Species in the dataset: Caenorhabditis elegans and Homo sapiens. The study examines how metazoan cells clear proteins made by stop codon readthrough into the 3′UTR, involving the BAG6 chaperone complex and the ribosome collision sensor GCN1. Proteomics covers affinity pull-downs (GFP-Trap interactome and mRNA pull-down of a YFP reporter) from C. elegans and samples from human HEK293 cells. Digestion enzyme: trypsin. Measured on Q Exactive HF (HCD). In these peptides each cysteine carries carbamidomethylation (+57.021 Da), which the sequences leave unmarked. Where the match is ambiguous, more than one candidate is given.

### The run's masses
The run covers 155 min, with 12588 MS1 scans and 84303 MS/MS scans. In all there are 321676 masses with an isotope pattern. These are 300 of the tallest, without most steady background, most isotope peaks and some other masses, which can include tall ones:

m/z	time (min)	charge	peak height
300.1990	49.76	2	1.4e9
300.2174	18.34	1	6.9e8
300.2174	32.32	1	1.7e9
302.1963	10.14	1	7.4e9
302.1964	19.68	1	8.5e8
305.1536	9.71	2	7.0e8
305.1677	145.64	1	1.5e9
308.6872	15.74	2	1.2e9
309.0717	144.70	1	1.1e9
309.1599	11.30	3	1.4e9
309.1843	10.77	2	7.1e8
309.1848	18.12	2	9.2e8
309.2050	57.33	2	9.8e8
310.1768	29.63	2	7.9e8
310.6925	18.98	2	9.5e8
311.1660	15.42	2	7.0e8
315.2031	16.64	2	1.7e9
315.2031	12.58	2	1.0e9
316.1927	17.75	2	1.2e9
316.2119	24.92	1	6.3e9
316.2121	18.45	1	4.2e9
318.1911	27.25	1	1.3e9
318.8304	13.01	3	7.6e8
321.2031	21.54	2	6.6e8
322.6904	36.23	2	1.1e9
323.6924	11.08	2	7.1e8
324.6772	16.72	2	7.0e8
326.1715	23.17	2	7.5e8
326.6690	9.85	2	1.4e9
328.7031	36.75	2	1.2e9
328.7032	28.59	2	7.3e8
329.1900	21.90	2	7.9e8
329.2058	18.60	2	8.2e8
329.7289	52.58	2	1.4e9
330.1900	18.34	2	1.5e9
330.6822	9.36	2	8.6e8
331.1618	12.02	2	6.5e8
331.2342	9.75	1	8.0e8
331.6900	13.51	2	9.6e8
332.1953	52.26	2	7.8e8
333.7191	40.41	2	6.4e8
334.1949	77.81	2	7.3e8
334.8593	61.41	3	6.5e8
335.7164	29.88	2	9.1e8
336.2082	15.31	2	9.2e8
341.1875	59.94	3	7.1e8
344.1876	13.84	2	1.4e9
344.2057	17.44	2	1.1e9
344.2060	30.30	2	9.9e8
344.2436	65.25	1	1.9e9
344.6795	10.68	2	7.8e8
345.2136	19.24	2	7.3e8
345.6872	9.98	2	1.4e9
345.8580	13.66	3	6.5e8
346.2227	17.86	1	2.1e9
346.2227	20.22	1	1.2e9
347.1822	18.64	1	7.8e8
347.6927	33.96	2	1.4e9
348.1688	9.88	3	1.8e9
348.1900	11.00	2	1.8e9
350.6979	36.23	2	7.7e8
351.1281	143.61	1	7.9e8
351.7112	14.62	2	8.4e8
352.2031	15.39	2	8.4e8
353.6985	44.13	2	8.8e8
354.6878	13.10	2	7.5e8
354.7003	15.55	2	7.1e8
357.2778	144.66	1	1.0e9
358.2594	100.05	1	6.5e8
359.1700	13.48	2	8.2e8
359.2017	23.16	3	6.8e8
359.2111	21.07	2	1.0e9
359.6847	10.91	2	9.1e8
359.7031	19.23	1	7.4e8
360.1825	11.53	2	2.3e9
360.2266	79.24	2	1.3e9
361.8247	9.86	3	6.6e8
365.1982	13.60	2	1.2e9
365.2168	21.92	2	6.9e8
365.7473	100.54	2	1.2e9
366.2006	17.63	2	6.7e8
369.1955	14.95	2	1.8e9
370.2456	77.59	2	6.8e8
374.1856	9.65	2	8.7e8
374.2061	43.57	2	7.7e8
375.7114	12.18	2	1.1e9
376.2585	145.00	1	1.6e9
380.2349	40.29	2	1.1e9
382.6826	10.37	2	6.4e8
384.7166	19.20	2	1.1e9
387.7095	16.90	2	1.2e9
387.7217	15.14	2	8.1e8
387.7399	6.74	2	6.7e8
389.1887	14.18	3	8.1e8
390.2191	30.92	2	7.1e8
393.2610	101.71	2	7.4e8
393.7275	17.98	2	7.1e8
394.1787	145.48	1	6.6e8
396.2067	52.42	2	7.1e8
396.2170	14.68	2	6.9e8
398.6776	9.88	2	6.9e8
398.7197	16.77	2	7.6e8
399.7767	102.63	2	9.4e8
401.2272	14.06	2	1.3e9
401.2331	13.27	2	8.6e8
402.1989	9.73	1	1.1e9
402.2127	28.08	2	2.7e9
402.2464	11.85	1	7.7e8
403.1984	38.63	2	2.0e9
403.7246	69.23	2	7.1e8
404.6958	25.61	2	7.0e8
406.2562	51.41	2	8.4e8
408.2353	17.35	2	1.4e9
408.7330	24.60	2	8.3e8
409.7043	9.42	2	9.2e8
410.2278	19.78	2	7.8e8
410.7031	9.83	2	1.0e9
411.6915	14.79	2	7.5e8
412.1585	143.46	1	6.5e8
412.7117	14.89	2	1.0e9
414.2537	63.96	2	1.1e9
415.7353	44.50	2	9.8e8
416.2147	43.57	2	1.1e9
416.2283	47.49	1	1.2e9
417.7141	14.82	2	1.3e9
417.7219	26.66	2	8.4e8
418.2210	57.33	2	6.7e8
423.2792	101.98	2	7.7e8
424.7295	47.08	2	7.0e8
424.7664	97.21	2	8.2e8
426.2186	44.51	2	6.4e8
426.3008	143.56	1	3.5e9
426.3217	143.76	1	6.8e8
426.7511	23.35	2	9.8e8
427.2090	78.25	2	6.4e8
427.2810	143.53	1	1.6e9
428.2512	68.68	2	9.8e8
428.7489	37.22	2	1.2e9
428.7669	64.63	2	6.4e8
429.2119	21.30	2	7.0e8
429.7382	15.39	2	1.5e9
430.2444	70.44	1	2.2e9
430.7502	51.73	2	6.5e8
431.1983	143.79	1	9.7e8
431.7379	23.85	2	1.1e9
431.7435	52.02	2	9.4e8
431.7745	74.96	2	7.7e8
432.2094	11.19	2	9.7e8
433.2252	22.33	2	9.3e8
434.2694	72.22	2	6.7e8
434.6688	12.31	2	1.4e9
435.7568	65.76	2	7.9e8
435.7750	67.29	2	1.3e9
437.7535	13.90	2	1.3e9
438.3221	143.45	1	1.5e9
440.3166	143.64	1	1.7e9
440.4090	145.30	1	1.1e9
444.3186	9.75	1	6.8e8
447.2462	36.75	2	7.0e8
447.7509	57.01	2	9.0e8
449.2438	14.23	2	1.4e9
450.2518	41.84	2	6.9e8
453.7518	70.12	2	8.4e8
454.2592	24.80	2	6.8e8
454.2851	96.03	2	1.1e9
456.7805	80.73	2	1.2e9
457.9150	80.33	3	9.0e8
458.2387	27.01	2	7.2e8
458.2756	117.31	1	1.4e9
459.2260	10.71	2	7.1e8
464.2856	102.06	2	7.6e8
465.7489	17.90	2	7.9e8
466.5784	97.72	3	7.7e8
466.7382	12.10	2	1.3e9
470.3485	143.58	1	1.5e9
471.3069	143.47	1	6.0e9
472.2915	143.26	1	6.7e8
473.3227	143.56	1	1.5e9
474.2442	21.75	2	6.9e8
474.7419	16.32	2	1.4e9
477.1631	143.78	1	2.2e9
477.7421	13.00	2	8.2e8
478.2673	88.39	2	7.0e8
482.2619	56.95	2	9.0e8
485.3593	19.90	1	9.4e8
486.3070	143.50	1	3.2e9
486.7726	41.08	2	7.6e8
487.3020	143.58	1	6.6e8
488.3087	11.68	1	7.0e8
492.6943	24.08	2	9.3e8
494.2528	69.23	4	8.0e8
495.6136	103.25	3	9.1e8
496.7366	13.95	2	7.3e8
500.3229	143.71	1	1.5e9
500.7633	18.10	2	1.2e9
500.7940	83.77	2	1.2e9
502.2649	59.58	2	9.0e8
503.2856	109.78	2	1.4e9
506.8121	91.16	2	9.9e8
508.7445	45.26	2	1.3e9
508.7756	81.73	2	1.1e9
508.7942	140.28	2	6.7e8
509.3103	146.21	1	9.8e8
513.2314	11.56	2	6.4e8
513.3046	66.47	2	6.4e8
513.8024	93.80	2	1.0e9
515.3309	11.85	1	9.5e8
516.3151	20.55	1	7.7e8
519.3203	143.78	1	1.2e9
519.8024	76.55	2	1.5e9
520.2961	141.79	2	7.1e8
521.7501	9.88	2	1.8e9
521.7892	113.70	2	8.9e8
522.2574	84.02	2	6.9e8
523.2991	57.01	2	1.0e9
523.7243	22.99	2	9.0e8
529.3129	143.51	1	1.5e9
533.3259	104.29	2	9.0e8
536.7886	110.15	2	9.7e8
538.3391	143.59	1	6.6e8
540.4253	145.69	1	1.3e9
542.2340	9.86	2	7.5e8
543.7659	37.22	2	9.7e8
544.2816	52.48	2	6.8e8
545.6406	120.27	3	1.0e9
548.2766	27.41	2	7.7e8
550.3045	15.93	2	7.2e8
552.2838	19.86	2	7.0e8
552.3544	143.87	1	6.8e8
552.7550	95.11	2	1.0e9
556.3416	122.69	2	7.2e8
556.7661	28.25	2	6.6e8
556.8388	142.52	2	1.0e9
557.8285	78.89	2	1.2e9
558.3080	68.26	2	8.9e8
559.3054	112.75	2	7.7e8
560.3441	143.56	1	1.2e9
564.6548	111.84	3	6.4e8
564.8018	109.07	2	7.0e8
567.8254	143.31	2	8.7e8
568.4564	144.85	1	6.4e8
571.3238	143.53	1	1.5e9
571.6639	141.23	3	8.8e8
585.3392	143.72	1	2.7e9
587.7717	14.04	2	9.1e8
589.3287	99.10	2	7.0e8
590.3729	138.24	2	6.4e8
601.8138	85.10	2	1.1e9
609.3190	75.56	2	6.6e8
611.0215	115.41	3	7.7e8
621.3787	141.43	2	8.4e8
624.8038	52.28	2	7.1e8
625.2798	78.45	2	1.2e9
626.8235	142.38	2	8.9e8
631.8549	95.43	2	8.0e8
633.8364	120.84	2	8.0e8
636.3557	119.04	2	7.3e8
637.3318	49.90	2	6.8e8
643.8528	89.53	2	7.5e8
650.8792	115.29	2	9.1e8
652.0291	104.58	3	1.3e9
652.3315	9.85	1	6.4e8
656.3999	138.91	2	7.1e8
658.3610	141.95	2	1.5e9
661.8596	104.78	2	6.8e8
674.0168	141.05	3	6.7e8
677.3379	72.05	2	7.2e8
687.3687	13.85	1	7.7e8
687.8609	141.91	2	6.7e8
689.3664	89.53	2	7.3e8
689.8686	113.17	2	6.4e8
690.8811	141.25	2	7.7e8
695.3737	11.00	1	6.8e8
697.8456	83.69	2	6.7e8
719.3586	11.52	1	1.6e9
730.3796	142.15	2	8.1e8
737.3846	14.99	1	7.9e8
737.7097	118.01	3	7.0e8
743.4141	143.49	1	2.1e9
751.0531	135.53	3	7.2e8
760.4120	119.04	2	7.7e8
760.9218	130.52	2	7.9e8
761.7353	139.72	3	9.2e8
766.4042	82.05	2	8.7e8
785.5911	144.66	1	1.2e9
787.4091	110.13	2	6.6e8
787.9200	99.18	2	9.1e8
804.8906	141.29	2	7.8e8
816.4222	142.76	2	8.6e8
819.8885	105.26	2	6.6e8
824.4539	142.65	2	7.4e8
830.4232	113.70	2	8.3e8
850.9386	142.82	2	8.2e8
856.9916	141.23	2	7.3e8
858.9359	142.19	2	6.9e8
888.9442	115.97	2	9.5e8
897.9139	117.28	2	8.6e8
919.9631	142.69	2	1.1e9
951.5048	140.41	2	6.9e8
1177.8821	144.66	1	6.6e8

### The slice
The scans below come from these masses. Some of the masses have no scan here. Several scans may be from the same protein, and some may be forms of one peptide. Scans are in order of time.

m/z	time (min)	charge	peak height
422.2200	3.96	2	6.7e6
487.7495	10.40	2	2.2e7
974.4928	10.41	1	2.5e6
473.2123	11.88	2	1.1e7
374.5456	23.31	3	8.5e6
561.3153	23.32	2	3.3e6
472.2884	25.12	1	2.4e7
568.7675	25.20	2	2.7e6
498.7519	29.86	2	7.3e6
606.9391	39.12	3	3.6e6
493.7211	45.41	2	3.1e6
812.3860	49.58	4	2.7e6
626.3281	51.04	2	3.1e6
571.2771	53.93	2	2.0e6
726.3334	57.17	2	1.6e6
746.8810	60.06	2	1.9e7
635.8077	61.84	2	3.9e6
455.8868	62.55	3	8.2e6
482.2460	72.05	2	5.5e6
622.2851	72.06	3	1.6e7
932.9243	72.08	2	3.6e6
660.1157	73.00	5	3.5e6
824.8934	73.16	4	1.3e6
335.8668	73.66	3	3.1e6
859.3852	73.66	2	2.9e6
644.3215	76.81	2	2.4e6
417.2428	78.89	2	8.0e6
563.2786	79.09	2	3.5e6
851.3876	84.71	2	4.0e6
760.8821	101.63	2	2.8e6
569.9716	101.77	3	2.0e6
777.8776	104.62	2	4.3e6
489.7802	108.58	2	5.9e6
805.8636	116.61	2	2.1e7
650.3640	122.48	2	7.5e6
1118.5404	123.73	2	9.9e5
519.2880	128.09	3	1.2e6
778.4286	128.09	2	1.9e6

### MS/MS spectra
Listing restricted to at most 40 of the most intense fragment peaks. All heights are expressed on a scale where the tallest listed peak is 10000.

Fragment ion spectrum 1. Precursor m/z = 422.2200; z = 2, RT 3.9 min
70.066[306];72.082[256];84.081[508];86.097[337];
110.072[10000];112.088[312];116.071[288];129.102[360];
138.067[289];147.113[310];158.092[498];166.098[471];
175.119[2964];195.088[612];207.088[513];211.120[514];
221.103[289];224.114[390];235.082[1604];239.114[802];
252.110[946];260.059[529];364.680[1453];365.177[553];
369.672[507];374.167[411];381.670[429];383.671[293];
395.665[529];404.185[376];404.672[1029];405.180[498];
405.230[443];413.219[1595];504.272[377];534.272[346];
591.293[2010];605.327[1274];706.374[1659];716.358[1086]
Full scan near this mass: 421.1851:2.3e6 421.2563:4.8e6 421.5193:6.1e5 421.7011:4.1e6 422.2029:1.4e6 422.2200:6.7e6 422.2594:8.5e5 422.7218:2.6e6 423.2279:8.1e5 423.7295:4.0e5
Fragment matches:
110.072: Imm-H
175.119: y1
706.374: y6
413.219: parent-H2O^2+
605.327: y5
239.114: b2
211.120: a2
158.092: y1-NH3
374.167: y3-NH3
86.097: Imm-L/I
112.088: Imm-R-NH3
221.103: b2-H2O
Best match: HTTLSER
Conf.: very high, 99%
Could also be: none in contention
From: Dihydropyrimidine dehydrogenase [NADP(+)] (dpyd-1, Q18164)

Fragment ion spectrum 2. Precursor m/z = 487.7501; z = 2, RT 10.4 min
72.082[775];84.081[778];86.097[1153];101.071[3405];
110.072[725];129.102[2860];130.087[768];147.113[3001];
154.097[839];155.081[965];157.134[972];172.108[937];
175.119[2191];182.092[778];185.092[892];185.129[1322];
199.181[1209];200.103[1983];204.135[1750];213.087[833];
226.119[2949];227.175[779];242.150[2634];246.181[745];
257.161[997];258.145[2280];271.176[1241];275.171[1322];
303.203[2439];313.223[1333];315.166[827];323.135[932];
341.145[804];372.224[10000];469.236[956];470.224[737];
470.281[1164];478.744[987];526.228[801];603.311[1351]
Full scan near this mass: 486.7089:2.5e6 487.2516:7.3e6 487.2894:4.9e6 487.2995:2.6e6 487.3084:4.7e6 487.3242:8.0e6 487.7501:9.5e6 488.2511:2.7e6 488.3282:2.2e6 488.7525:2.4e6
Fragment matches:
101.071: a1
147.113: y1
129.102: y1-H2O
200.103: b2
204.135: y2
603.311: y6
478.744: parent-H2O^2+
172.108: a2
315.166: y3-NH3
526.228: b6-H2O
84.081: Imm-K-NH3
182.092: b2-H2O
72.082: Imm-V
130.087: y1-NH3
Best match: QATAGDVQGK
Conf.: high, 90%
Could also be: none in contention
From: Delta(3),Delta(2)-enoyl-CoA isomerase (ech-4, Q09603)

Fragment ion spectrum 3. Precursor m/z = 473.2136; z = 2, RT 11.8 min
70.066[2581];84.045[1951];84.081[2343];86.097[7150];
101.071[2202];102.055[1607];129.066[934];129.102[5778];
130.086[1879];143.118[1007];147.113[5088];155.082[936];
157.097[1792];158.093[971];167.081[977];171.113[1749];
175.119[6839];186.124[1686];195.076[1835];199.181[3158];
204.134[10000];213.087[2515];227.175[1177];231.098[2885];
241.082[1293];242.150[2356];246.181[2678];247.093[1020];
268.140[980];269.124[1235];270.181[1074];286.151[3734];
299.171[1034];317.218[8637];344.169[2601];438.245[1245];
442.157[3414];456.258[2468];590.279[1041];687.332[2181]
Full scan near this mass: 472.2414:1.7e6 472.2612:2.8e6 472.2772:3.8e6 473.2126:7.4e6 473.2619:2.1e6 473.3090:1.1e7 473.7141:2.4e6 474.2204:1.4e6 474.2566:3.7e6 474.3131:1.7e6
Fragment matches:
129.102: y1-H2O
147.113: y1
442.157: int PDND
231.098: a2
246.181: y2
344.169: y6^2+
70.066: Imm-P
84.081: Imm-K-NH3
687.332: y6
84.045: Imm-E-H2O
130.086: y1-NH3
102.055: a1
241.082: b2-H2O
590.279: y5
Best match: EEPDNDVK
Conf.: very high, 99%
Could also be: none in contention
From: Delta(3),Delta(2)-enoyl-CoA isomerase (ech-4, Q09603)

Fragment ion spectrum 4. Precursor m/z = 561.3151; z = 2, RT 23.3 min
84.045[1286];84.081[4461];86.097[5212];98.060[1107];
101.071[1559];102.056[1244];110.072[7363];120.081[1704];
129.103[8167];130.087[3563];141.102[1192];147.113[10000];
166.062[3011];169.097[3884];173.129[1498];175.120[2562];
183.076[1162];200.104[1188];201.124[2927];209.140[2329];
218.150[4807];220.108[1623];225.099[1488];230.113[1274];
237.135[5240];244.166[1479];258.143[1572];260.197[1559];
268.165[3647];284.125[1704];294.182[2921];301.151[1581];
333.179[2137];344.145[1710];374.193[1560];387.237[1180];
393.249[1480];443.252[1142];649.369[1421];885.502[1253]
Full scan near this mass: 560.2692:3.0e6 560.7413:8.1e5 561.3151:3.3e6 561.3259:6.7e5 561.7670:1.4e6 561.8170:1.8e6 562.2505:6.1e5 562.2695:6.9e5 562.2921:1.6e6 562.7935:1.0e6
Fragment matches:
147.113: y1
129.103: y1-H2O
110.072: Imm-H
237.135: b2
218.150: y2
84.081: Imm-K-NH3
130.087: y1-NH3
201.124: y2-NH3
209.140: a2
120.081: Imm-F
374.193: b3
649.369: y6
885.502: y8
443.252: y8^2+
Best match: VHHVFANVAK
Conf.: very high, 99%
Could also be: none in contention
From: 2-methoxy-6-polyprenyl-1,4-benzoquinol methylase, mitochondrial (coq-5, P34666)

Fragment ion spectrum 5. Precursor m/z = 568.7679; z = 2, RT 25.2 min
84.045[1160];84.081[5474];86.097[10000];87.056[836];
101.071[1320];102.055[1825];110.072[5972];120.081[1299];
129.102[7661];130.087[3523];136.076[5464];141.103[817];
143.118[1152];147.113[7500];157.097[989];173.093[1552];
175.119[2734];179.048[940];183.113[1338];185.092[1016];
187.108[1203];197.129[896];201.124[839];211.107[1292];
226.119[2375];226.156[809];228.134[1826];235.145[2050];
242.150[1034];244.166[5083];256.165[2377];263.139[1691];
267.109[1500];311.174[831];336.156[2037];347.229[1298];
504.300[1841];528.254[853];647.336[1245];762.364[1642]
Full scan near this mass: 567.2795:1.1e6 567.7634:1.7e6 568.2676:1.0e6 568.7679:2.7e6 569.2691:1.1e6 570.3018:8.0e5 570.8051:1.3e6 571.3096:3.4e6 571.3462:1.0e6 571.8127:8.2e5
Fragment matches:
86.097: Imm-L/I
129.102: y1-H2O
147.113: y1
84.081: Imm-K-NH3
130.087: y1-NH3
228.134: b2
102.055: Imm-E
762.364: y7
347.229: y3
211.107: b2-NH3
647.336: y6
84.045: Imm-E-H2O
87.056: Imm-N
311.174: b3-CH4SO
Best match: LNM[+15.9949]DNGESLK
Conf.: very high, 99%
Could also be: none in contention
From: Protein unc-112 (unc-112, Q18685)

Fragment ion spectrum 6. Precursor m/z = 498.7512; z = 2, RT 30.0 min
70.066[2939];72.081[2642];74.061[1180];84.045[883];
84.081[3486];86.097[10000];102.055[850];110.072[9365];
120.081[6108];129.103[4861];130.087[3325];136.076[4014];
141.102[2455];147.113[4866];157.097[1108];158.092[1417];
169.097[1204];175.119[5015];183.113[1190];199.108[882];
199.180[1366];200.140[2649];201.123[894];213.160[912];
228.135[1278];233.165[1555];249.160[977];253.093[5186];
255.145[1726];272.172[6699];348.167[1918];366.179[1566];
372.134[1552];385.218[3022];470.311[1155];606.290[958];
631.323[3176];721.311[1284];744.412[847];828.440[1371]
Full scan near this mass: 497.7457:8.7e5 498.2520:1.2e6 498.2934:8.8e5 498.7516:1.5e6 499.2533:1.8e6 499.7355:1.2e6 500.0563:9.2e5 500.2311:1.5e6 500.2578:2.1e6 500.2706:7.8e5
Fragment matches:
86.097: Imm-L/I
110.072: Imm-H
253.093: b2
147.113: y1
129.103: y1-H2O
84.081: Imm-K-NH3
130.087: y1-NH3
631.323: y6
70.066: Imm-P
348.167: b3-H2O
366.179: b3
372.134: int PGGC
744.412: y7
Best match: HDIPGGCIK
Conf.: low, 60%
Could also be: none in contention
From: Cuticle collagen 8 (col-8, P18833) (or a close relative), if the peptide is right

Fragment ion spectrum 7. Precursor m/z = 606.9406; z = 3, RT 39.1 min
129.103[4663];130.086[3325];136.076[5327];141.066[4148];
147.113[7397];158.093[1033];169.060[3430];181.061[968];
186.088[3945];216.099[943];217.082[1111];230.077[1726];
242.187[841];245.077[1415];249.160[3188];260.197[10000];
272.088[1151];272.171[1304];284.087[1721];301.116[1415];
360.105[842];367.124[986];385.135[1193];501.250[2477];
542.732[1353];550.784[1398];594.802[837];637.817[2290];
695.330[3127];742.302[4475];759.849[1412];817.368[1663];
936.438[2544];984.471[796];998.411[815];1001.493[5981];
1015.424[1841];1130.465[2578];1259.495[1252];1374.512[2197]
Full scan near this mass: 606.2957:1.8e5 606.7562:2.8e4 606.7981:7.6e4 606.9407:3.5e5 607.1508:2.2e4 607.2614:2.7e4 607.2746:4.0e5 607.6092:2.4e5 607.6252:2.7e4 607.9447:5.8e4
Fragment matches:
260.197: y2
147.113: y1
1001.493: y8
129.103: y1-H2O
742.302: int PDREED
186.088: b2
169.060: b2-NH3
130.086: y1-NH3
695.330: y12^2+
501.250: y8^2+
637.817: y11^2+
230.077: int ND
284.087: b3-NH3
817.368: y14^2+
245.077: int DE
301.116: b3
759.849: y13^2+
550.784: y9^2+
217.082: int DE-CO
158.093: a2
360.105: int DED
242.187: y2-H2O
984.471: y8-NH3
Best match: ANDEDSSVPDREEDIK
Conf.: very high, 99%
Could also be: none in contention
From: Importin N-terminal domain-containing protein (imb-2, A0A131MBF9)

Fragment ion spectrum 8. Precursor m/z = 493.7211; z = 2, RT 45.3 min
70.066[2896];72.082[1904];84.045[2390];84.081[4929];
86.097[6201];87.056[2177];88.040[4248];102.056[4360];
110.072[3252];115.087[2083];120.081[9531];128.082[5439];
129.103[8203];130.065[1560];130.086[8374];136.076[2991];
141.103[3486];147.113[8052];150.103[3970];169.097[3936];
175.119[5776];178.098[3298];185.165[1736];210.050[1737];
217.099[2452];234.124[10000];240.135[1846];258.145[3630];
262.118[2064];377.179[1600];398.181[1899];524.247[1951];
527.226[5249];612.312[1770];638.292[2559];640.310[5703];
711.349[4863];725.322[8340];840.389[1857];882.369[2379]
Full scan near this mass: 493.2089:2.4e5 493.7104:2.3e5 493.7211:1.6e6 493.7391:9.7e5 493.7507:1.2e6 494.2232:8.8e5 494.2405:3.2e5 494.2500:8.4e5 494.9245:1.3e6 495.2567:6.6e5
Fragment matches:
234.124: a2
120.081: Imm-F
725.322: y6
175.119: y1
88.040: Imm-D
638.292: y5
87.056: a1
262.118: b2
524.247: y4
377.179: y3
Best match: NFSNFSDR
Conf.: very high, 99%
Could also be: none in contention
From: Cytochrome P450 (cyp-25a3, Q1HB05)

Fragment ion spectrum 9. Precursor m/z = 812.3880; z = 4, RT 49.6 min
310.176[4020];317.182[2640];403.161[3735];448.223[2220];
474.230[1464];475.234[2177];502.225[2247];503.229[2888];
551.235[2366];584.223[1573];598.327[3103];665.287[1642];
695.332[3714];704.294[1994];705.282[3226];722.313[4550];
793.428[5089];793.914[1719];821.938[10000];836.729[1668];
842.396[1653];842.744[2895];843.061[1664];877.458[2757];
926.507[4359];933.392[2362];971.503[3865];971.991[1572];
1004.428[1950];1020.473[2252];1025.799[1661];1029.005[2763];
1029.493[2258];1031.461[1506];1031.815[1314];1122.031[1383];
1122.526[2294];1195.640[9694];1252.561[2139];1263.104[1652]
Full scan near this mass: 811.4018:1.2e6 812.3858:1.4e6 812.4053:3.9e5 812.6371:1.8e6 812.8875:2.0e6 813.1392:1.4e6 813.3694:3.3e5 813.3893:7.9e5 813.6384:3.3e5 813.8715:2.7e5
Fragment matches:
821.938: y17^2+
1195.640: y12
793.428: y16^2+
722.313: b8
926.507: y9
971.503: y20^2+
705.282: b8-NH3
598.327: y12^2+
1029.005: y21^2+
877.458: y18-NH3^2+
317.182: y3
551.235: b6
933.392: b11
1122.526: y23^2+ M+1
704.294: b8-H2O
1004.428: b12
842.396: y27^3+
1263.104: y27^2+
1122.031: y23^2+
Best match: GPP[+15.9949]GPEGNPGGAGEDGNQGPVGHP[+15.9949]GVP[+15.9949]GRP[+15.9949]GIP[+15.9949]GK
Conf.: very low, 35%
Could also be: none in contention
From: Cuticle collagen 8 (col-8, P18833), if the peptide is right

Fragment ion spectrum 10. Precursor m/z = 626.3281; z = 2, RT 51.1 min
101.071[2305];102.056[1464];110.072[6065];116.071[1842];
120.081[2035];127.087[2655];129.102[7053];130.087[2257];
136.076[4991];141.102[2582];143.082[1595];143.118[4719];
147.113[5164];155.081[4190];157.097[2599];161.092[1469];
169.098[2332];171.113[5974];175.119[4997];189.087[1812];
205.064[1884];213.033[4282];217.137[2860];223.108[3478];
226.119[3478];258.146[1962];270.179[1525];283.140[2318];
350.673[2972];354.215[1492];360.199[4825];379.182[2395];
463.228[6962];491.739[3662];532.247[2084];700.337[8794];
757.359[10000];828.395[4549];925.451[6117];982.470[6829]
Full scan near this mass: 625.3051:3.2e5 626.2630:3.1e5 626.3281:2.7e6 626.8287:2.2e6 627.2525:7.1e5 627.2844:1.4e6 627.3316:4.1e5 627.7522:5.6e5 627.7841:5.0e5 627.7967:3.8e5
Fragment matches:
757.359: y8
700.337: y7
129.102: int VG-CO
463.228: y10^2+
982.470: y11
925.451: y10
171.113: b2
175.119: y1
360.199: y3
143.118: a2
828.395: y9
155.081: int GP
491.739: y11^2+
226.119: int GPA
350.673: y7^2+
127.087: int GP-CO
157.097: int VG
141.102: int PA-CO
379.182: y8^2+
169.098: int PA
283.140: int GPAG
101.071: Imm-Q
532.247: y5
270.179: b3
Best match: GLVGPAGPAGDQGR
Conf.: very high, 99%
Could also be: none in contention
From: Cuticle collagen 8 (col-8, P18833)

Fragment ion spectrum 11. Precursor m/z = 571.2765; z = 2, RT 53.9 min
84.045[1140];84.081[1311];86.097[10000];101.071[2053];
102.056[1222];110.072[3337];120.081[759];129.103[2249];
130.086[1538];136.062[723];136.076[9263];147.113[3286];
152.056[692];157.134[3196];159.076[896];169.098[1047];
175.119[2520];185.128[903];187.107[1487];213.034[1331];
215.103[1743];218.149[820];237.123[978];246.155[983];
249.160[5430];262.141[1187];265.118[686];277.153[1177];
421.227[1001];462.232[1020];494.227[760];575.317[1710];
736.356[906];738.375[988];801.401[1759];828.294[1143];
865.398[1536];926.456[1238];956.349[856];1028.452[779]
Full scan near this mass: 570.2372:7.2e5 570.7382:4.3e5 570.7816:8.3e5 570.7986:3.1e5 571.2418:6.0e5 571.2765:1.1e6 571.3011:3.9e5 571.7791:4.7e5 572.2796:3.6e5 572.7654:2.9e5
Fragment matches:
86.097: Imm-L/I
136.076: Imm-Y
249.160: a2
147.113: y1
129.103: y1-H2O
801.401: y7-CH4SO
130.086: y1-NH3
865.398: y7
84.081: Imm-K-NH3
102.056: Imm-E
277.153: b2
84.045: Imm-E-H2O
736.356: y6
218.149: y2
1028.452: y8
494.227: y4
Best match: LYEEIM[+15.9949]EAK
Conf.: very high, 99%
Could also be: none in contention
From: Cytochrome P450 (cyp-25a3, Q1HB05)

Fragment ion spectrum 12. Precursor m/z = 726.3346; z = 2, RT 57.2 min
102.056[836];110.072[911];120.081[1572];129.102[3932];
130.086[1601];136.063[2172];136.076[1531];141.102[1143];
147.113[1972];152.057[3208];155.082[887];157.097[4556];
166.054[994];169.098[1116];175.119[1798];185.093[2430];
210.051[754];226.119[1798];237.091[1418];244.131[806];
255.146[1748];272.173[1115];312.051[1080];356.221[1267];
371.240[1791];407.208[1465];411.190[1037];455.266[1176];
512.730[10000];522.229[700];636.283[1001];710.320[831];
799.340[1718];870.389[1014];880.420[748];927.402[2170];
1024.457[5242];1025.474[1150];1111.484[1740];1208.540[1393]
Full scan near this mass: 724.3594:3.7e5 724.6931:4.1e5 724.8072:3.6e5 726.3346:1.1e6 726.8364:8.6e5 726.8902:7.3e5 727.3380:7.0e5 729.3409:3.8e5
Fragment matches:
512.730: y9^2+
1024.457: y9
157.097: b2
129.102: a2
185.093: int SP
927.402: y8
175.119: y1
226.119: b3-H2O
1111.484: y10
799.340: y6
136.076: Imm-Y
407.208: y3
1208.540: y11
870.389: y7
636.283: y5
155.082: int PG
244.131: b3
522.229: y4
Best match: GVSPSPGAYNDTMR
Conf.: very high, 99%
Could also be: none in contention
From: Protein unc-112 (unc-112, Q18685)

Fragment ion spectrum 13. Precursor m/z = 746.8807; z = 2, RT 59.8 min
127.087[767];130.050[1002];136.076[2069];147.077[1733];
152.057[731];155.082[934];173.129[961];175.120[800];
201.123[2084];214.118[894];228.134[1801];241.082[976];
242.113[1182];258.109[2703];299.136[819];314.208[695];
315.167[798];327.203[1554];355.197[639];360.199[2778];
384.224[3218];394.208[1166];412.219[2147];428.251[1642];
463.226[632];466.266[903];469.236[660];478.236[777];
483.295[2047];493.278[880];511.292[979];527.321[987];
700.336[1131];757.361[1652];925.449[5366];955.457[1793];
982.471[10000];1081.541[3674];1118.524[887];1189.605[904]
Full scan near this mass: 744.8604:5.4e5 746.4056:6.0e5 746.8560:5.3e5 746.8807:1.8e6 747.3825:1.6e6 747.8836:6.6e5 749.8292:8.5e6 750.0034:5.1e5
Against scan 10, this peptide measures about 241.11 Da heavier. Recurring here: that scan's y1, y3, y7, y8, y10, y10^2+ and y11. Shifted by that mass: that scan's b2 to 412.219 (b5 here), b3 to 511.292 (b6 here).
Fragment matches:
982.471: y11
925.449: y10
1081.541: y12
384.224: a5
360.199: y3
412.219: b5
483.295: a6
757.361: y8
327.203: int GLVG
242.113: b3
394.208: b5-H2O
700.336: y7
511.292: b6
155.082: b2
214.118: a3
493.278: b6-H2O
299.136: b4
175.120: y1
127.087: a2
355.197: int PSGL
463.226: y10^2+
Best match: GPSGLVGPAGPAGDQGR
Conf.: very high, 99%
Could also be: none in contention
From: Cuticle collagen 8 (col-8, P18833)

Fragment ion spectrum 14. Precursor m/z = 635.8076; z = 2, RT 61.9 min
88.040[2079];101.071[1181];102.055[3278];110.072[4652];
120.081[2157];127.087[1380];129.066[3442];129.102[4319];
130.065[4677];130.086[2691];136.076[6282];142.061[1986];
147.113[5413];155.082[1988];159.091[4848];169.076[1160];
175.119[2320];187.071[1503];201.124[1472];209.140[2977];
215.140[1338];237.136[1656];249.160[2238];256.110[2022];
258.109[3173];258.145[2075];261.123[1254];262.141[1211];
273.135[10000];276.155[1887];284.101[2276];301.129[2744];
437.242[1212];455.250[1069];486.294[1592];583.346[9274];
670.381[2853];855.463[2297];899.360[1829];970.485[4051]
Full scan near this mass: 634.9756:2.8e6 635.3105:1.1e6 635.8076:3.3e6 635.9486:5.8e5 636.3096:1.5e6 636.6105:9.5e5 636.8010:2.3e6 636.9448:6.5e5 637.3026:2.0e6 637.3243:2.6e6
Fragment matches:
273.135: a2
583.346: y5
147.113: y1
159.091: Imm-W
129.102: y1-H2O
970.485: y9
102.055: Imm-E
670.381: y6
301.129: b2
130.086: y1-NH3
855.463: y8
284.101: b2-NH3
88.040: Imm-D
258.145: y2-H2O
276.155: y2
486.294: y4
437.242: int PPIE
101.071: Imm-Q
Best match: NWDGQSPPIEK
Conf.: very high, 99%
Could also be: none in contention
From: Dihydropyrimidine dehydrogenase [NADP(+)] (dpyd-1, Q18164)

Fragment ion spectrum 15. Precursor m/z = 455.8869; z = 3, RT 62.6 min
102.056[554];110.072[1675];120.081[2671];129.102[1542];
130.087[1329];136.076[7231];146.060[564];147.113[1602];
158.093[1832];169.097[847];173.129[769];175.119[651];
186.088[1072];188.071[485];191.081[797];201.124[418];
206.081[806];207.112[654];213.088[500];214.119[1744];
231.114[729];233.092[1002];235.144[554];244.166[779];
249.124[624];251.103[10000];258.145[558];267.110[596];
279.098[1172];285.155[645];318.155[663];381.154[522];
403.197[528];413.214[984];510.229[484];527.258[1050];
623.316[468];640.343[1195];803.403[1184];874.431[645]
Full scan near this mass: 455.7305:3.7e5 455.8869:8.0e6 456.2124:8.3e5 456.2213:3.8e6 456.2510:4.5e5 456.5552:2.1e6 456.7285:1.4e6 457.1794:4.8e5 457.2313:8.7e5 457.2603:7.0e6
Fragment matches:
251.103: a2
136.076: Imm-Y
158.093: int NA-CO
214.119: int VN
110.072: Imm-H
147.113: y1
129.102: y1-H2O
130.087: y1-NH3
640.343: y5
803.403: y6
279.098: b2
186.088: int NA
527.258: y4
413.214: y3
207.112: y3^2+
874.431: y7
285.155: int VNA
267.110: int HE
258.145: y2-H2O
102.056: Imm-E
381.154: int NHE
510.229: y4-NH3
623.316: y5-NH3
Best match: DYVNAYINHEK
Conf.: very high, 99%
Could also be: none in contention
From: Delta(3),Delta(2)-enoyl-CoA isomerase (ech-4, Q09603)

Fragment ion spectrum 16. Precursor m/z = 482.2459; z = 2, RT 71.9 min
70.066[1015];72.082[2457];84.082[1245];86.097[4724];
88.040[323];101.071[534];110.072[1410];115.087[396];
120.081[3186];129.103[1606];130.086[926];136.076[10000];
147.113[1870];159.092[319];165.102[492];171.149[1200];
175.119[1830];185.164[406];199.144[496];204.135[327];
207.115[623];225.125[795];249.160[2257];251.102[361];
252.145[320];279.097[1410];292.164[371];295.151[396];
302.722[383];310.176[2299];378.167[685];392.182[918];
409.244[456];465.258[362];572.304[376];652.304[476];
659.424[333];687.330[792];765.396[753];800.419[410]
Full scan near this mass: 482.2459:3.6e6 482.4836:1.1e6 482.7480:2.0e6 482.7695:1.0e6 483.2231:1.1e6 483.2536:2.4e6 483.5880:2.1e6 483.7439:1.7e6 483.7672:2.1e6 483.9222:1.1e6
Fragment matches:
136.076: Imm-Y
86.097: Imm-L/I
72.082: Imm-V
310.176: y2
249.160: a2
147.113: y1
129.103: y1-H2O
279.097: int DY
84.082: Imm-K-NH3
130.086: y1-NH3
392.182: b3
687.330: y5
378.167: int DYV
409.244: y3
800.419: y6
572.304: y4
292.164: y2-H2O
251.102: int DY-CO
88.040: Imm-D
Best match: YLDYVYK
Conf.: very high, 99%
Could also be: none in contention
From: Cytochrome P450 (cyp-25a3, Q1HB05)

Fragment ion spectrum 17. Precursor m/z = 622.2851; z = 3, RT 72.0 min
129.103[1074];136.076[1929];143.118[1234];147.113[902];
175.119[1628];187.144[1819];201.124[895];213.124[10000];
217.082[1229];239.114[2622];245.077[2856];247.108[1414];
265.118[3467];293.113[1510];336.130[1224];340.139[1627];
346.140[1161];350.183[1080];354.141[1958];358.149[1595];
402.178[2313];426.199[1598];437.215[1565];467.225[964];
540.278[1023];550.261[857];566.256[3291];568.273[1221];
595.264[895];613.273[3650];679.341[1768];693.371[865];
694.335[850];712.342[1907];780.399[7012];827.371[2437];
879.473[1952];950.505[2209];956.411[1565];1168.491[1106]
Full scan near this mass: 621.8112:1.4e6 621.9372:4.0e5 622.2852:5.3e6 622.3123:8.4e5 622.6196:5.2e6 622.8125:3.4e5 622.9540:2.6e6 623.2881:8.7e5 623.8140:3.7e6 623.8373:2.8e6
Fragment matches:
213.124: y2
613.273: b6
265.118: int TY
566.256: y5
245.077: int DE
239.114: b2
827.371: b8
402.178: b3
354.141: int ESH
136.076: Imm-Y
712.342: b7
679.341: y6
426.199: int PGGVD
437.215: y4
956.411: b9
247.108: int TY-H2O
217.082: int ES
336.130: int ESH-H2O
1168.491: b11-H2O
350.183: y3
467.225: int IESH
595.264: b6-H2O
694.335: b7-H2O
Best match: HTYPGGVDEETIESHPP
Conf.: very high, 99%
Could also be: none in contention
From: Cuticle collagen 8 (col-8, P18833)

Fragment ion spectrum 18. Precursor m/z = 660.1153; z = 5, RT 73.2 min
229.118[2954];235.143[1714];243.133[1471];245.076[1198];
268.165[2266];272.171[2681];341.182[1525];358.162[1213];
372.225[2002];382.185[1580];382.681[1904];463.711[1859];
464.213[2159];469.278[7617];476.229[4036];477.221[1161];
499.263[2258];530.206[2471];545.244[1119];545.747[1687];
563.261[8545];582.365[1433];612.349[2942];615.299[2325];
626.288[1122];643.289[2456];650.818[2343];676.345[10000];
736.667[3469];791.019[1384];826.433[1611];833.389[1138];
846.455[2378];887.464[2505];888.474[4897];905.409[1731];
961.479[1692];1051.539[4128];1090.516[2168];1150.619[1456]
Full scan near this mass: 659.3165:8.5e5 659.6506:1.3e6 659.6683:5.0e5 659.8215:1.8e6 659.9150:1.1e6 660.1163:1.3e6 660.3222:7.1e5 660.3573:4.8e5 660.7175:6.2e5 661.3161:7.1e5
Fragment matches:
469.278: y5
736.667: b19^3+
372.225: y4
905.409: b23^3+
235.143: y5^2+
826.433: y8
582.365: y6
791.019: b20^3+
358.162: int EDL
Best match: NEHGNHSEPLLAEHNRNEEYVEDLPPAGK selected as M+1
Conf.: low, 55%
Could also be: none in contention
From: Uncharacterized protein (CELE_W05B5.1, F5GUH2), if the peptide is right

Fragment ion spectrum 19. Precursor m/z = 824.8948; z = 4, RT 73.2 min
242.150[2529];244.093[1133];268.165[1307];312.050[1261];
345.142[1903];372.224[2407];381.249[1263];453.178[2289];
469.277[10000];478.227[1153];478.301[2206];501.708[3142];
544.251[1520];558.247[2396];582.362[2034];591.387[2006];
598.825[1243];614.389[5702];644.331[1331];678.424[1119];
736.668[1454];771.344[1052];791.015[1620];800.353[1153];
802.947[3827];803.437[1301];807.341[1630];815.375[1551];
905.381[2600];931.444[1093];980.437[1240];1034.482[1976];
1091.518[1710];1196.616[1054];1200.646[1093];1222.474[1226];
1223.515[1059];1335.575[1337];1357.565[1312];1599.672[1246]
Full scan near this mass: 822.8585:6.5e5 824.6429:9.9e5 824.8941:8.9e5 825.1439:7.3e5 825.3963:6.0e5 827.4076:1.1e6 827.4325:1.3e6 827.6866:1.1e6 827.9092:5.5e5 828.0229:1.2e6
Fragment matches:
469.277: y5
501.708: b9^2+
372.224: y4
558.247: b10^2+
453.178: b8^2+
582.362: y6
1034.482: y18^2+
345.142: b6^2+
791.015: b20^3+
736.668: b19^3+
244.093: b2
Best match: NEHGNHSEPLLAEHNRNEEYVEDLPPAGK selected as M+1
Conf.: high, 90%
Could also be: none in contention
From: Uncharacterized protein (CELE_W05B5.1, F5GUH2)

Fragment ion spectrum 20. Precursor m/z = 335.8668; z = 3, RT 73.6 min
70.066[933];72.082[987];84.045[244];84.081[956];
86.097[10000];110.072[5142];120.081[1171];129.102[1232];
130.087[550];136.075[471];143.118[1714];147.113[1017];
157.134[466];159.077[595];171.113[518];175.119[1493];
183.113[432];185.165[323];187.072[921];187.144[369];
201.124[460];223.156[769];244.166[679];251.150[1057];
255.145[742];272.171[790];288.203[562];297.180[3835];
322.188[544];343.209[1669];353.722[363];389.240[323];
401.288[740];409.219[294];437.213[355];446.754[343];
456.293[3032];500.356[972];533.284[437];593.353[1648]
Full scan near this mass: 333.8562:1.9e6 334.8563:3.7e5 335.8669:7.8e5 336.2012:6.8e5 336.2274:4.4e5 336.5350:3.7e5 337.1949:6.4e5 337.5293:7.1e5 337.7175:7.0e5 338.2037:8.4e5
Fragment matches:
86.097: Imm-L/I
110.072: Imm-H
297.180: y5^2+
456.293: y4
343.209: y3
593.353: y5
175.119: y1
251.150: int LH
70.066: Imm-P
187.072: int DA
272.171: y2
223.156: int LH-CO
255.145: y2-NH3
159.077: int DA-CO
322.188: int ALH
201.124: a2
353.722: y6^2+
437.213: int DALH
446.754: y8^2+
389.240: y7^2+
Best match: LDALHLAPR
Conf.: very high, 99%
Could also be: none in contention
From: ASD2 domain-containing protein (B0353.1, A8WFH0)

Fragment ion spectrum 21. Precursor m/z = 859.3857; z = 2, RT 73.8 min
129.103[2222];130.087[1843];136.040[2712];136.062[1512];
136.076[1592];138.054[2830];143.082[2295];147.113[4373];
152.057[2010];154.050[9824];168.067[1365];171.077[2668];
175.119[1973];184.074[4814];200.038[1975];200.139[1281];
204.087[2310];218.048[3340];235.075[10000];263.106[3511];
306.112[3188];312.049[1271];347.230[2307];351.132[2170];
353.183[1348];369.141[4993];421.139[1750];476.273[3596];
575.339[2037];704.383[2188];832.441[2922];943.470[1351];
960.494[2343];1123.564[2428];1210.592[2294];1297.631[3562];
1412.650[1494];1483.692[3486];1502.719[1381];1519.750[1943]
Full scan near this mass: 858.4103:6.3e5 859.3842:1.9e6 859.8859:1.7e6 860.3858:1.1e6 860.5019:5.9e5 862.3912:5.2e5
Fragment matches:
235.075: b2
147.113: y1
476.273: y4
1297.631: y11
1483.692: y13
306.112: b3
832.441: y7
171.077: b2-CH4SO
1123.564: y9
960.494: y8
347.230: y3
1210.592: y10
129.103: y1-H2O
704.383: y6
575.339: y5
130.087: y1-NH3
421.139: b4
136.076: Imm-Y
1412.650: y12
943.470: y8-NH3
Best match: SM[+15.9949]ADSSYQQEVESIK
Conf.: very high, 99%
Could also be: none in contention
From: Protein unc-112 (unc-112, Q18685)

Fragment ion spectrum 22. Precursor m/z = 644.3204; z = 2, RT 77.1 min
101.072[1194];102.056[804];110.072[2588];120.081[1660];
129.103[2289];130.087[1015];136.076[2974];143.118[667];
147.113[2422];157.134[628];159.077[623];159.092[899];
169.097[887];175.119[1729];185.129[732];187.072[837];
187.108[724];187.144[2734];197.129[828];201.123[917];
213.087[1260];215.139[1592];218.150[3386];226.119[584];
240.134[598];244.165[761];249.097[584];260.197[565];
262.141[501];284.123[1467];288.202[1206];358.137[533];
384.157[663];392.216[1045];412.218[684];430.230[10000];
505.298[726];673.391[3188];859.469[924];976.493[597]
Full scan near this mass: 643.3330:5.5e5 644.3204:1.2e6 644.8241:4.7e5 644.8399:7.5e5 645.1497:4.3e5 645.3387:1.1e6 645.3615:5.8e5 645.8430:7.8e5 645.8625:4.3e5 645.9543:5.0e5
Fragment matches:
673.391: y7
147.113: y1
129.103: y1-H2O
392.216: y4
130.087: y1-NH3
859.469: y8
159.092: Imm-W
187.072: b2
505.298: y5
159.077: a2
358.137: b4
Best match: ADGNAWPAIGSTK
Conf.: very high, 99%
Could also be: none in contention
From: Dihydropyrimidine dehydrogenase [NADP(+)] (dpyd-1, Q18164)

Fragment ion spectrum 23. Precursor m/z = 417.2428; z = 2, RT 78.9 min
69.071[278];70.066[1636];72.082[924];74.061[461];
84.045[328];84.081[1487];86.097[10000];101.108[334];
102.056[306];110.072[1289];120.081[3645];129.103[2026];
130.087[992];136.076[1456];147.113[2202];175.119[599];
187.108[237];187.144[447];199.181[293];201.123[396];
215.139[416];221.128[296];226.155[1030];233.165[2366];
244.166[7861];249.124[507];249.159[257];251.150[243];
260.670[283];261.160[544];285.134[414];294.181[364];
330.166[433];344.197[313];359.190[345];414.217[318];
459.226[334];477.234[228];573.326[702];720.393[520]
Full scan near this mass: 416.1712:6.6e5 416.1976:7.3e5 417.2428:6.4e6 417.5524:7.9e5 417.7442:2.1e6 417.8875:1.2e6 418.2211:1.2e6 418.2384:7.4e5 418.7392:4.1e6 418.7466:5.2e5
Fragment matches:
86.097: Imm-L/I
244.166: y2
120.081: Imm-F
233.165: a2
147.113: y1
129.103: y1-H2O
70.066: Imm-P
84.081: Imm-K-NH3
226.155: y2-H2O
130.087: y1-NH3
573.326: y5
261.160: b2
720.393: y6
249.124: int FT
74.061: Imm-T
187.144: int TL-CO
330.166: int TLD
215.139: int TL
359.190: y3
101.108: Imm-K
344.197: b3-H2O
221.128: int FT-CO
477.234: int FTLD
Best match: IFTLDPK
Conf.: very high, 98%
Could also be: none in contention
From: Transthyretin-like family protein (ttr-21, O17776)

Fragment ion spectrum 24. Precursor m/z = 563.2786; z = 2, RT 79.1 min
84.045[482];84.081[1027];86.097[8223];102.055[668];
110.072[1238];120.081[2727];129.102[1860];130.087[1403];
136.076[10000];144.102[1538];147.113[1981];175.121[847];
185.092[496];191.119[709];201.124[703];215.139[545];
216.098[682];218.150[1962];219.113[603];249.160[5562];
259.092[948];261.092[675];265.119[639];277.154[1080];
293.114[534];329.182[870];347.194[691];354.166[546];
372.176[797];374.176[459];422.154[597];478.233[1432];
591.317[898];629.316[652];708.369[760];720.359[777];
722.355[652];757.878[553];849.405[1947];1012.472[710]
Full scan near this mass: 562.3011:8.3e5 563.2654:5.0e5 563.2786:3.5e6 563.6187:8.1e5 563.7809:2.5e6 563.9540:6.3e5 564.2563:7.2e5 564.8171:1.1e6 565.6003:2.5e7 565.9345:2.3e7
Against scan 11, this peptide measures about 16.00 Da lighter. Recurring here: scan 11's b2, y1 and y2. Moved by the same mass: that scan's y4 to 478.233, y6 to 720.359, y7 to 849.405, y8 to 1012.472.
Fragment matches:
136.076: Imm-Y
86.097: Imm-L/I
249.160: a2
147.113: y1
218.150: y2
849.405: y7
129.102: y1-H2O
478.233: y4
130.087: y1-NH3
277.154: b2
84.081: Imm-K-NH3
259.092: int EE
591.317: y5
329.182: y3-H2O
372.176: int EEI
720.359: y6
1012.472: y8
201.124: y2-NH3
347.194: y3
261.092: int ME
102.055: Imm-E
265.119: int YE-CO
422.154: int YEE
354.166: int EEI-H2O
293.114: int YE
84.045: Imm-E-H2O
374.176: int EIM
Best match: LYEEIMEAK
Conf.: very high, 99%
Could also be: none in contention
From: Cytochrome P450 (cyp-25a3, Q1HB05)

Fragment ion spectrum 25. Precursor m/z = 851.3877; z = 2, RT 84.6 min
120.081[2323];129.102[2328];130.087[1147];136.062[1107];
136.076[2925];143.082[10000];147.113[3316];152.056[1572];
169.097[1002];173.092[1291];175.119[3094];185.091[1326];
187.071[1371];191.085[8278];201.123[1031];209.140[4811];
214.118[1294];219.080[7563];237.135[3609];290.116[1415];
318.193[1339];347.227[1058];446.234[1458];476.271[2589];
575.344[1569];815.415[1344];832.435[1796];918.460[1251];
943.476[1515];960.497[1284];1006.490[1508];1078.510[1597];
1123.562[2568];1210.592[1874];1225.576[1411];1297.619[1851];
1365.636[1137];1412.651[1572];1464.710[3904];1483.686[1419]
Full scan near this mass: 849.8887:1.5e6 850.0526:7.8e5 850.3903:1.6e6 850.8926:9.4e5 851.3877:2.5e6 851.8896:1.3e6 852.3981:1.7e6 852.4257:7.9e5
Compared with scan 21, this peptide measures about 16.00 Da lighter. Recurring here: scan 21's y5, y7, y8, y9, y10, y11, y12 and y13. Moved by the same mass: scan 21's b2 to 219.080, b3 to 290.116.
Fragment matches:
191.085: a2
219.080: b2
147.113: y1
136.076: Imm-Y
476.271: y4
1123.562: y9
129.102: y1-H2O
1210.592: y10
1297.619: y11
832.435: y7
1412.651: y12
575.344: y5
943.476: y8-NH3
1483.686: y13
290.116: b3
187.071: int AD
815.415: y7-NH3
960.497: y8
130.087: y1-NH3
347.227: y3
201.123: int SI
Best match: SMADSSYQQEVESIK
Conf.: very high, 99%
Could also be: none in contention
From: Protein unc-112 (unc-112, Q18685)

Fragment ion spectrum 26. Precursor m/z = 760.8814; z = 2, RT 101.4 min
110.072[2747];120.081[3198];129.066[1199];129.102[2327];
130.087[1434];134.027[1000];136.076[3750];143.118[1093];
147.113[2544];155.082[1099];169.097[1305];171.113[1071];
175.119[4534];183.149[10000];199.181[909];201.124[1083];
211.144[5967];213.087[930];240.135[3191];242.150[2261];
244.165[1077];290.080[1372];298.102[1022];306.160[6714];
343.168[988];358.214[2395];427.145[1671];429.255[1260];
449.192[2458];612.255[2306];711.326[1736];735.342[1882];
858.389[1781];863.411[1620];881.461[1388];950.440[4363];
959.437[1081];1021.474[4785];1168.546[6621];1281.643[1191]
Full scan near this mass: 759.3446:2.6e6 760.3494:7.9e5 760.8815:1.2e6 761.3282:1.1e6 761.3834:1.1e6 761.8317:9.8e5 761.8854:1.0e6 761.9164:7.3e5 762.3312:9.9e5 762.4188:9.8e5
Fragment matches:
306.160: y2
1168.546: y10
1021.474: y9
175.119: y1
950.440: y8
120.081: Imm-F
240.135: b3
358.214: int PIF
735.342: y6
863.411: y7
Best match: AAPIFASQSNLDMR
Conf.: very high, 99%
Could also be: none in contention
From: Protein unc-112 (unc-112, Q18685)

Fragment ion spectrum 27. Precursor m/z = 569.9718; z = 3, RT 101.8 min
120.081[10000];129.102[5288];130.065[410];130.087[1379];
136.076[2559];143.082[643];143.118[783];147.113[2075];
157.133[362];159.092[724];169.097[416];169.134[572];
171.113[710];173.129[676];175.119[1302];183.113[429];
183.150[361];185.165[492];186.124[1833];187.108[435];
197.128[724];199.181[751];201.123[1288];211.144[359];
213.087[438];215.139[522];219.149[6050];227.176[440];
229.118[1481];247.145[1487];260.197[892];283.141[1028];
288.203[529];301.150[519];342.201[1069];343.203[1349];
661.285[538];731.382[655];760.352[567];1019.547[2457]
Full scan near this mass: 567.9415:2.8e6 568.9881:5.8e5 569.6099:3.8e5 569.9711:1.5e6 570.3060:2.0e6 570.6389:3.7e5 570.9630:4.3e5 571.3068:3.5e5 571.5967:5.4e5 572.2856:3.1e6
Fragment matches:
120.081: Imm-F
219.149: a2
129.102: y1-H2O
1019.547: y9
147.113: y1
186.124: int GK
247.145: b2
229.118: int EV
130.087: y1-NH3
201.123: int EV-CO
342.201: int EVI
260.197: y2
143.118: int VA-CO
171.113: int VA
731.382: y14^2+
143.082: int AA
661.285: int PDTFAE
301.150: int DGK
213.087: int PD
Best match: FVAADGKPDTFAEVIK
Conf.: high, 90%
Could also be: none in contention
From: NADH:flavin oxidoreductase/NADH oxidase N-terminal domain-containing protein (CELE_ZK742.4, Q23091)

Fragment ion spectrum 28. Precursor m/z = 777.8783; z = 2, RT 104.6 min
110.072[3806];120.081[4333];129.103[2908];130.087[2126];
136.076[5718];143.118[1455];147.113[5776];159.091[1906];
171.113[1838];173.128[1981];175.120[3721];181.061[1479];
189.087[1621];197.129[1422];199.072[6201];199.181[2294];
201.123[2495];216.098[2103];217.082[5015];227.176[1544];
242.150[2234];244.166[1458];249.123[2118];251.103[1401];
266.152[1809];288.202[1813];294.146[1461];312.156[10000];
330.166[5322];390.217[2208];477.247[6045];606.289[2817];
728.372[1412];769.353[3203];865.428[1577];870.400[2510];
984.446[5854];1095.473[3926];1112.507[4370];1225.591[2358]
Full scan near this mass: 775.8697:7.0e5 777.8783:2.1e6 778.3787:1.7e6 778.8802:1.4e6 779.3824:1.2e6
Fragment matches:
312.156: b3-H2O
199.072: b2-H2O
477.247: y4
984.446: y8
147.113: y1
136.076: Imm-Y
330.166: b3
217.082: b2
1112.507: y9
1095.473: y9-NH3
769.353: y6
129.103: y1-H2O
606.289: y5
870.400: y7
201.123: int SL
1225.591: y10
199.181: int LL-CO
242.150: int LQ
390.217: y3
130.087: y1-NH3
216.098: int NT
173.128: int SL-CO
159.091: Imm-W
189.087: a2
227.176: int LL
Best match: ESLLQNTYESGWK
Conf.: very high, 99%
Could also be: none in contention
From: Cytochrome P450 (cyp-25a3, Q1HB05)

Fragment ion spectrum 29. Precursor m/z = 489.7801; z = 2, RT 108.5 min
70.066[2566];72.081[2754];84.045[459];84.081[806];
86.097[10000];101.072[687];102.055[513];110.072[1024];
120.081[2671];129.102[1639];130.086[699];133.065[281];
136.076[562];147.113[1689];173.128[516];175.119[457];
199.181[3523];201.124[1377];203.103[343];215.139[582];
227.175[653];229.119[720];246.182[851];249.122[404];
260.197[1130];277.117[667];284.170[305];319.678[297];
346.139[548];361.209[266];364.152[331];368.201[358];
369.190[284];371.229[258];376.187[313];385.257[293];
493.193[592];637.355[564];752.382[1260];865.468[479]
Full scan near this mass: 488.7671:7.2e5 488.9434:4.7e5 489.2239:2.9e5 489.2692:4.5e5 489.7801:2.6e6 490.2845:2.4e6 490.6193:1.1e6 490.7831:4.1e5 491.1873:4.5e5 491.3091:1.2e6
Fragment matches:
86.097: Imm-L/I
199.181: a2
120.081: Imm-F
147.113: y1
129.102: y1-H2O
201.124: int LD-CO
752.382: y6
260.197: y2
84.081: Imm-K-NH3
229.119: int LD
130.086: y1-NH3
277.117: int FE
227.175: b2
493.193: int DTFE
637.355: y5
346.139: int DTF-H2O
102.055: Imm-E
865.468: y7
84.045: Imm-E-H2O
249.122: int TF
364.152: int DTF
371.229: y3-H2O
Best match: LLDTFELK
Conf.: very high, 99%
Could also be: none in contention
From: Cytochrome P450 (cyp-25a3, Q1HB05)

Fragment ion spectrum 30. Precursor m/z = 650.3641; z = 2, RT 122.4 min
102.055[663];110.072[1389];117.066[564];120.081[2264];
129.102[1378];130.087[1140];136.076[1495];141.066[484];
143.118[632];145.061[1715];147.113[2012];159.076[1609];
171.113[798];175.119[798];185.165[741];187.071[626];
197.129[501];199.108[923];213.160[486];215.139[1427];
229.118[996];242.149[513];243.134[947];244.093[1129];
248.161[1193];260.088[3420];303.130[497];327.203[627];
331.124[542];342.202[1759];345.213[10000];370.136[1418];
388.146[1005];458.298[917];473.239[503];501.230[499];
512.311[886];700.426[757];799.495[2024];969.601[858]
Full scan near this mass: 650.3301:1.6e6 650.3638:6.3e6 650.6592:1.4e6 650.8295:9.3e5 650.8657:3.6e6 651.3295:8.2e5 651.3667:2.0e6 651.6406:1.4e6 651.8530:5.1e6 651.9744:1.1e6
Fragment matches: no ion series assigned
Best match: no confident match

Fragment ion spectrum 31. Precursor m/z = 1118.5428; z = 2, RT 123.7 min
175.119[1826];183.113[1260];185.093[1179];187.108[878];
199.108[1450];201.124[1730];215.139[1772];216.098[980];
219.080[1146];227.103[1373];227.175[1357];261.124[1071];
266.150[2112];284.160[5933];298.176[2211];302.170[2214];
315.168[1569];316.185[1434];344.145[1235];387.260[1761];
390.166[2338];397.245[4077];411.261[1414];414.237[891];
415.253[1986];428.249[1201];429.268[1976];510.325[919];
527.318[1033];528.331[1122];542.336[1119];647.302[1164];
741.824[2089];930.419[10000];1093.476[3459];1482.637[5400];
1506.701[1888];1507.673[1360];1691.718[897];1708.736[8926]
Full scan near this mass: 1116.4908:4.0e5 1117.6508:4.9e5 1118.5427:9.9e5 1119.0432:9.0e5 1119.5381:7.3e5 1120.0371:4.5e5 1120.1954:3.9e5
Fragment matches:
930.419: y9
1708.736: y15
284.160: b3-H2O
1482.637: y13
397.245: b4-H2O
1093.476: y10
390.166: int EPY
302.170: b3
298.176: int TTL-H2O
741.824: y13^2+
415.253: b4
429.268: int TTLL
215.139: int TL
387.260: a4
201.124: b2
315.168: y3-H2O
199.108: int PE-CO
316.185: int TTL
227.103: int PE
227.175: int LL
183.113: b2-H2O
647.302: y6
528.331: b5
261.124: int PY
510.325: b5-H2O
1691.718: y15-NH3
Best match: VTTLLPEPYEYPGEAENGEK
Conf.: high, 90%
Could also be: none in contention
From: SWI/SNF chromatin remodeling complex core catalytic subunit swsn-4 (swsn-4, G5EF53)

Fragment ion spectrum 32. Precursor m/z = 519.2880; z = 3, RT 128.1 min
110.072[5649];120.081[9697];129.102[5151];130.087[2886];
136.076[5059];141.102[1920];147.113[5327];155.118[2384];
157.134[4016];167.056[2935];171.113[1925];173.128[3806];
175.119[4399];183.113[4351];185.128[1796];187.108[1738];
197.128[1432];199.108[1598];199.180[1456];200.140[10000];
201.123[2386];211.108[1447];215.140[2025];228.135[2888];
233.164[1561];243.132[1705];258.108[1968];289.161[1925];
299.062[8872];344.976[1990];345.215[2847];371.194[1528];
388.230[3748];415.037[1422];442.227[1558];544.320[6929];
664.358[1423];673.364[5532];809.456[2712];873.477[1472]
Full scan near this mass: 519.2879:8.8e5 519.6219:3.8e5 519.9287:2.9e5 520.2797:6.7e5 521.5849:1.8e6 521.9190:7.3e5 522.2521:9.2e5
Fragment matches:
544.320: y5
673.364: y6
175.119: y1
157.134: a2
388.230: y3
289.161: y2
185.128: b2
442.227: b4
371.194: int LQE
873.477: y8
Best match: ALQELQSLEGVVNR
Conf.: very high, 99%
Could also be: none in contention
From: General transcription and DNA repair factor IIH helicase subunit XPD (xpd-1, Q9N3L2)

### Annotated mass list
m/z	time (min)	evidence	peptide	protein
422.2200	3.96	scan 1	HTTLSER	dpyd-1
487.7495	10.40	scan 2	QATAGDVQGK	ech-4
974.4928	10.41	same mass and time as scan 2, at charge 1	QATAGDVQGK	ech-4
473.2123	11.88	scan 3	EEPDNDVK	ech-4
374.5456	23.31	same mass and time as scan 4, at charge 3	VHHVFANVAK	coq-5
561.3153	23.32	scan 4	VHHVFANVAK	coq-5
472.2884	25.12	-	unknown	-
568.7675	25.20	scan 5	LNM[+15.9949]DNGESLK	unc-112
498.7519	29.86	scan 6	HDIPGGCIK (uncertain)	col-8 (or a close relative), if the peptide is right
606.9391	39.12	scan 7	ANDEDSSVPDREEDIK	imb-2
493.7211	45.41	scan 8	NFSNFSDR	cyp-25a3
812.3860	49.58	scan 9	GPP[+15.9949]GPEGNPGGAGEDGNQGPVGHP[+15.9949]GVP[+15.9949]GRP[+15.9949]GIP[+15.9949]GK (only a guess)	col-8, if the peptide is right
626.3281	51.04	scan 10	GLVGPAGPAGDQGR	col-8
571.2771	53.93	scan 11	LYEEIM[+15.9949]EAK	cyp-25a3
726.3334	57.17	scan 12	GVSPSPGAYNDTMR	unc-112
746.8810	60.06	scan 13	GPSGLVGPAGPAGDQGR	col-8
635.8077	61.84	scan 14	NWDGQSPPIEK	dpyd-1
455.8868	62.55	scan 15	DYVNAYINHEK	ech-4
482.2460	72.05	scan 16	YLDYVYK	cyp-25a3
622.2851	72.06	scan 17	HTYPGGVDEETIESHPP	col-8
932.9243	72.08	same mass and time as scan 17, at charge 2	HTYPGGVDEETIESHPP	col-8
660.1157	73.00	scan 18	NEHGNHSEPLLAEHNRNEEYVEDLPPAGK selected as M+1 (uncertain)	Uncharacterized protein (F5GUH2), if the peptide is right
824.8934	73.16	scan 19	NEHGNHSEPLLAEHNRNEEYVEDLPPAGK selected as M+1	Uncharacterized protein (F5GUH2)
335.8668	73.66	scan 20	LDALHLAPR	ASD2 domain-containing protein (A8WFH0)
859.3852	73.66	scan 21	SM[+15.9949]ADSSYQQEVESIK	unc-112
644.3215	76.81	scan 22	ADGNAWPAIGSTK	dpyd-1
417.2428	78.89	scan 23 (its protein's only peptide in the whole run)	IFTLDPK	ttr-21 (rests on one peptide)
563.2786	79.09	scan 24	LYEEIMEAK	cyp-25a3
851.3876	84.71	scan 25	SMADSSYQQEVESIK	unc-112
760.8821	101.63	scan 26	AAPIFASQSNLDMR	unc-112
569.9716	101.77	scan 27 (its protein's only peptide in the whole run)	FVAADGKPDTFAEVIK	NADH:flavin oxidoreductase/NADH oxidase N-terminal domain-containing protein (Q23091) (rests on one peptide)
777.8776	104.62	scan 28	ESLLQNTYESGWK	cyp-25a3
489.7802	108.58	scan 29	LLDTFELK	cyp-25a3
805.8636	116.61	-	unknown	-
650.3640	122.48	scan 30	unknown	-
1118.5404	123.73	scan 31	VTTLLPEPYEYPGEAENGEK	swsn-4
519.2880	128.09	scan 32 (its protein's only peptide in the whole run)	ALQELQSLEGVVNR	xpd-1 (rests on one peptide)
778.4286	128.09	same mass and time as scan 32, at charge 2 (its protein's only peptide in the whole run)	ALQELQSLEGVVNR	xpd-1 (rests on one peptide)

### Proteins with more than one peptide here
- Scans 1, 14 and 22: 3 peptides of Dihydropyrimidine dehydrogenase [NADP(+)] (dpyd-1, Q18164). These scans cover residues 79-85, 760-772 and 862-872 of its 1059 residues.
- Scans 2, 3 and 15: 3 peptides of Delta(3),Delta(2)-enoyl-CoA isomerase (ech-4, Q09603). These scans cover residues 41-48, 57-66 and 217-227 of its 385 residues.
- Scans 5, 12, 21, 25 and 26: 4 peptides of Protein unc-112 (unc-112, Q18685). These scans cover residues 177-190, 222-235, 510-524 and 637-646 of its 720 residues.
- Scans 8, 11, 16, 24, 28 and 29: 5 peptides of Cytochrome P450 (cyp-25a3, Q1HB05). These scans cover residues 103-110, 123-135, 337-345, 360-366 and 464-471 of its 502 residues.
- Scans 10, 13 and 17: 3 peptides of Cuticle collagen 8 (col-8, P18833). These scans cover residues 48-64 and 147-163 of its 282 residues. Scans 6 and 9 may belong here too.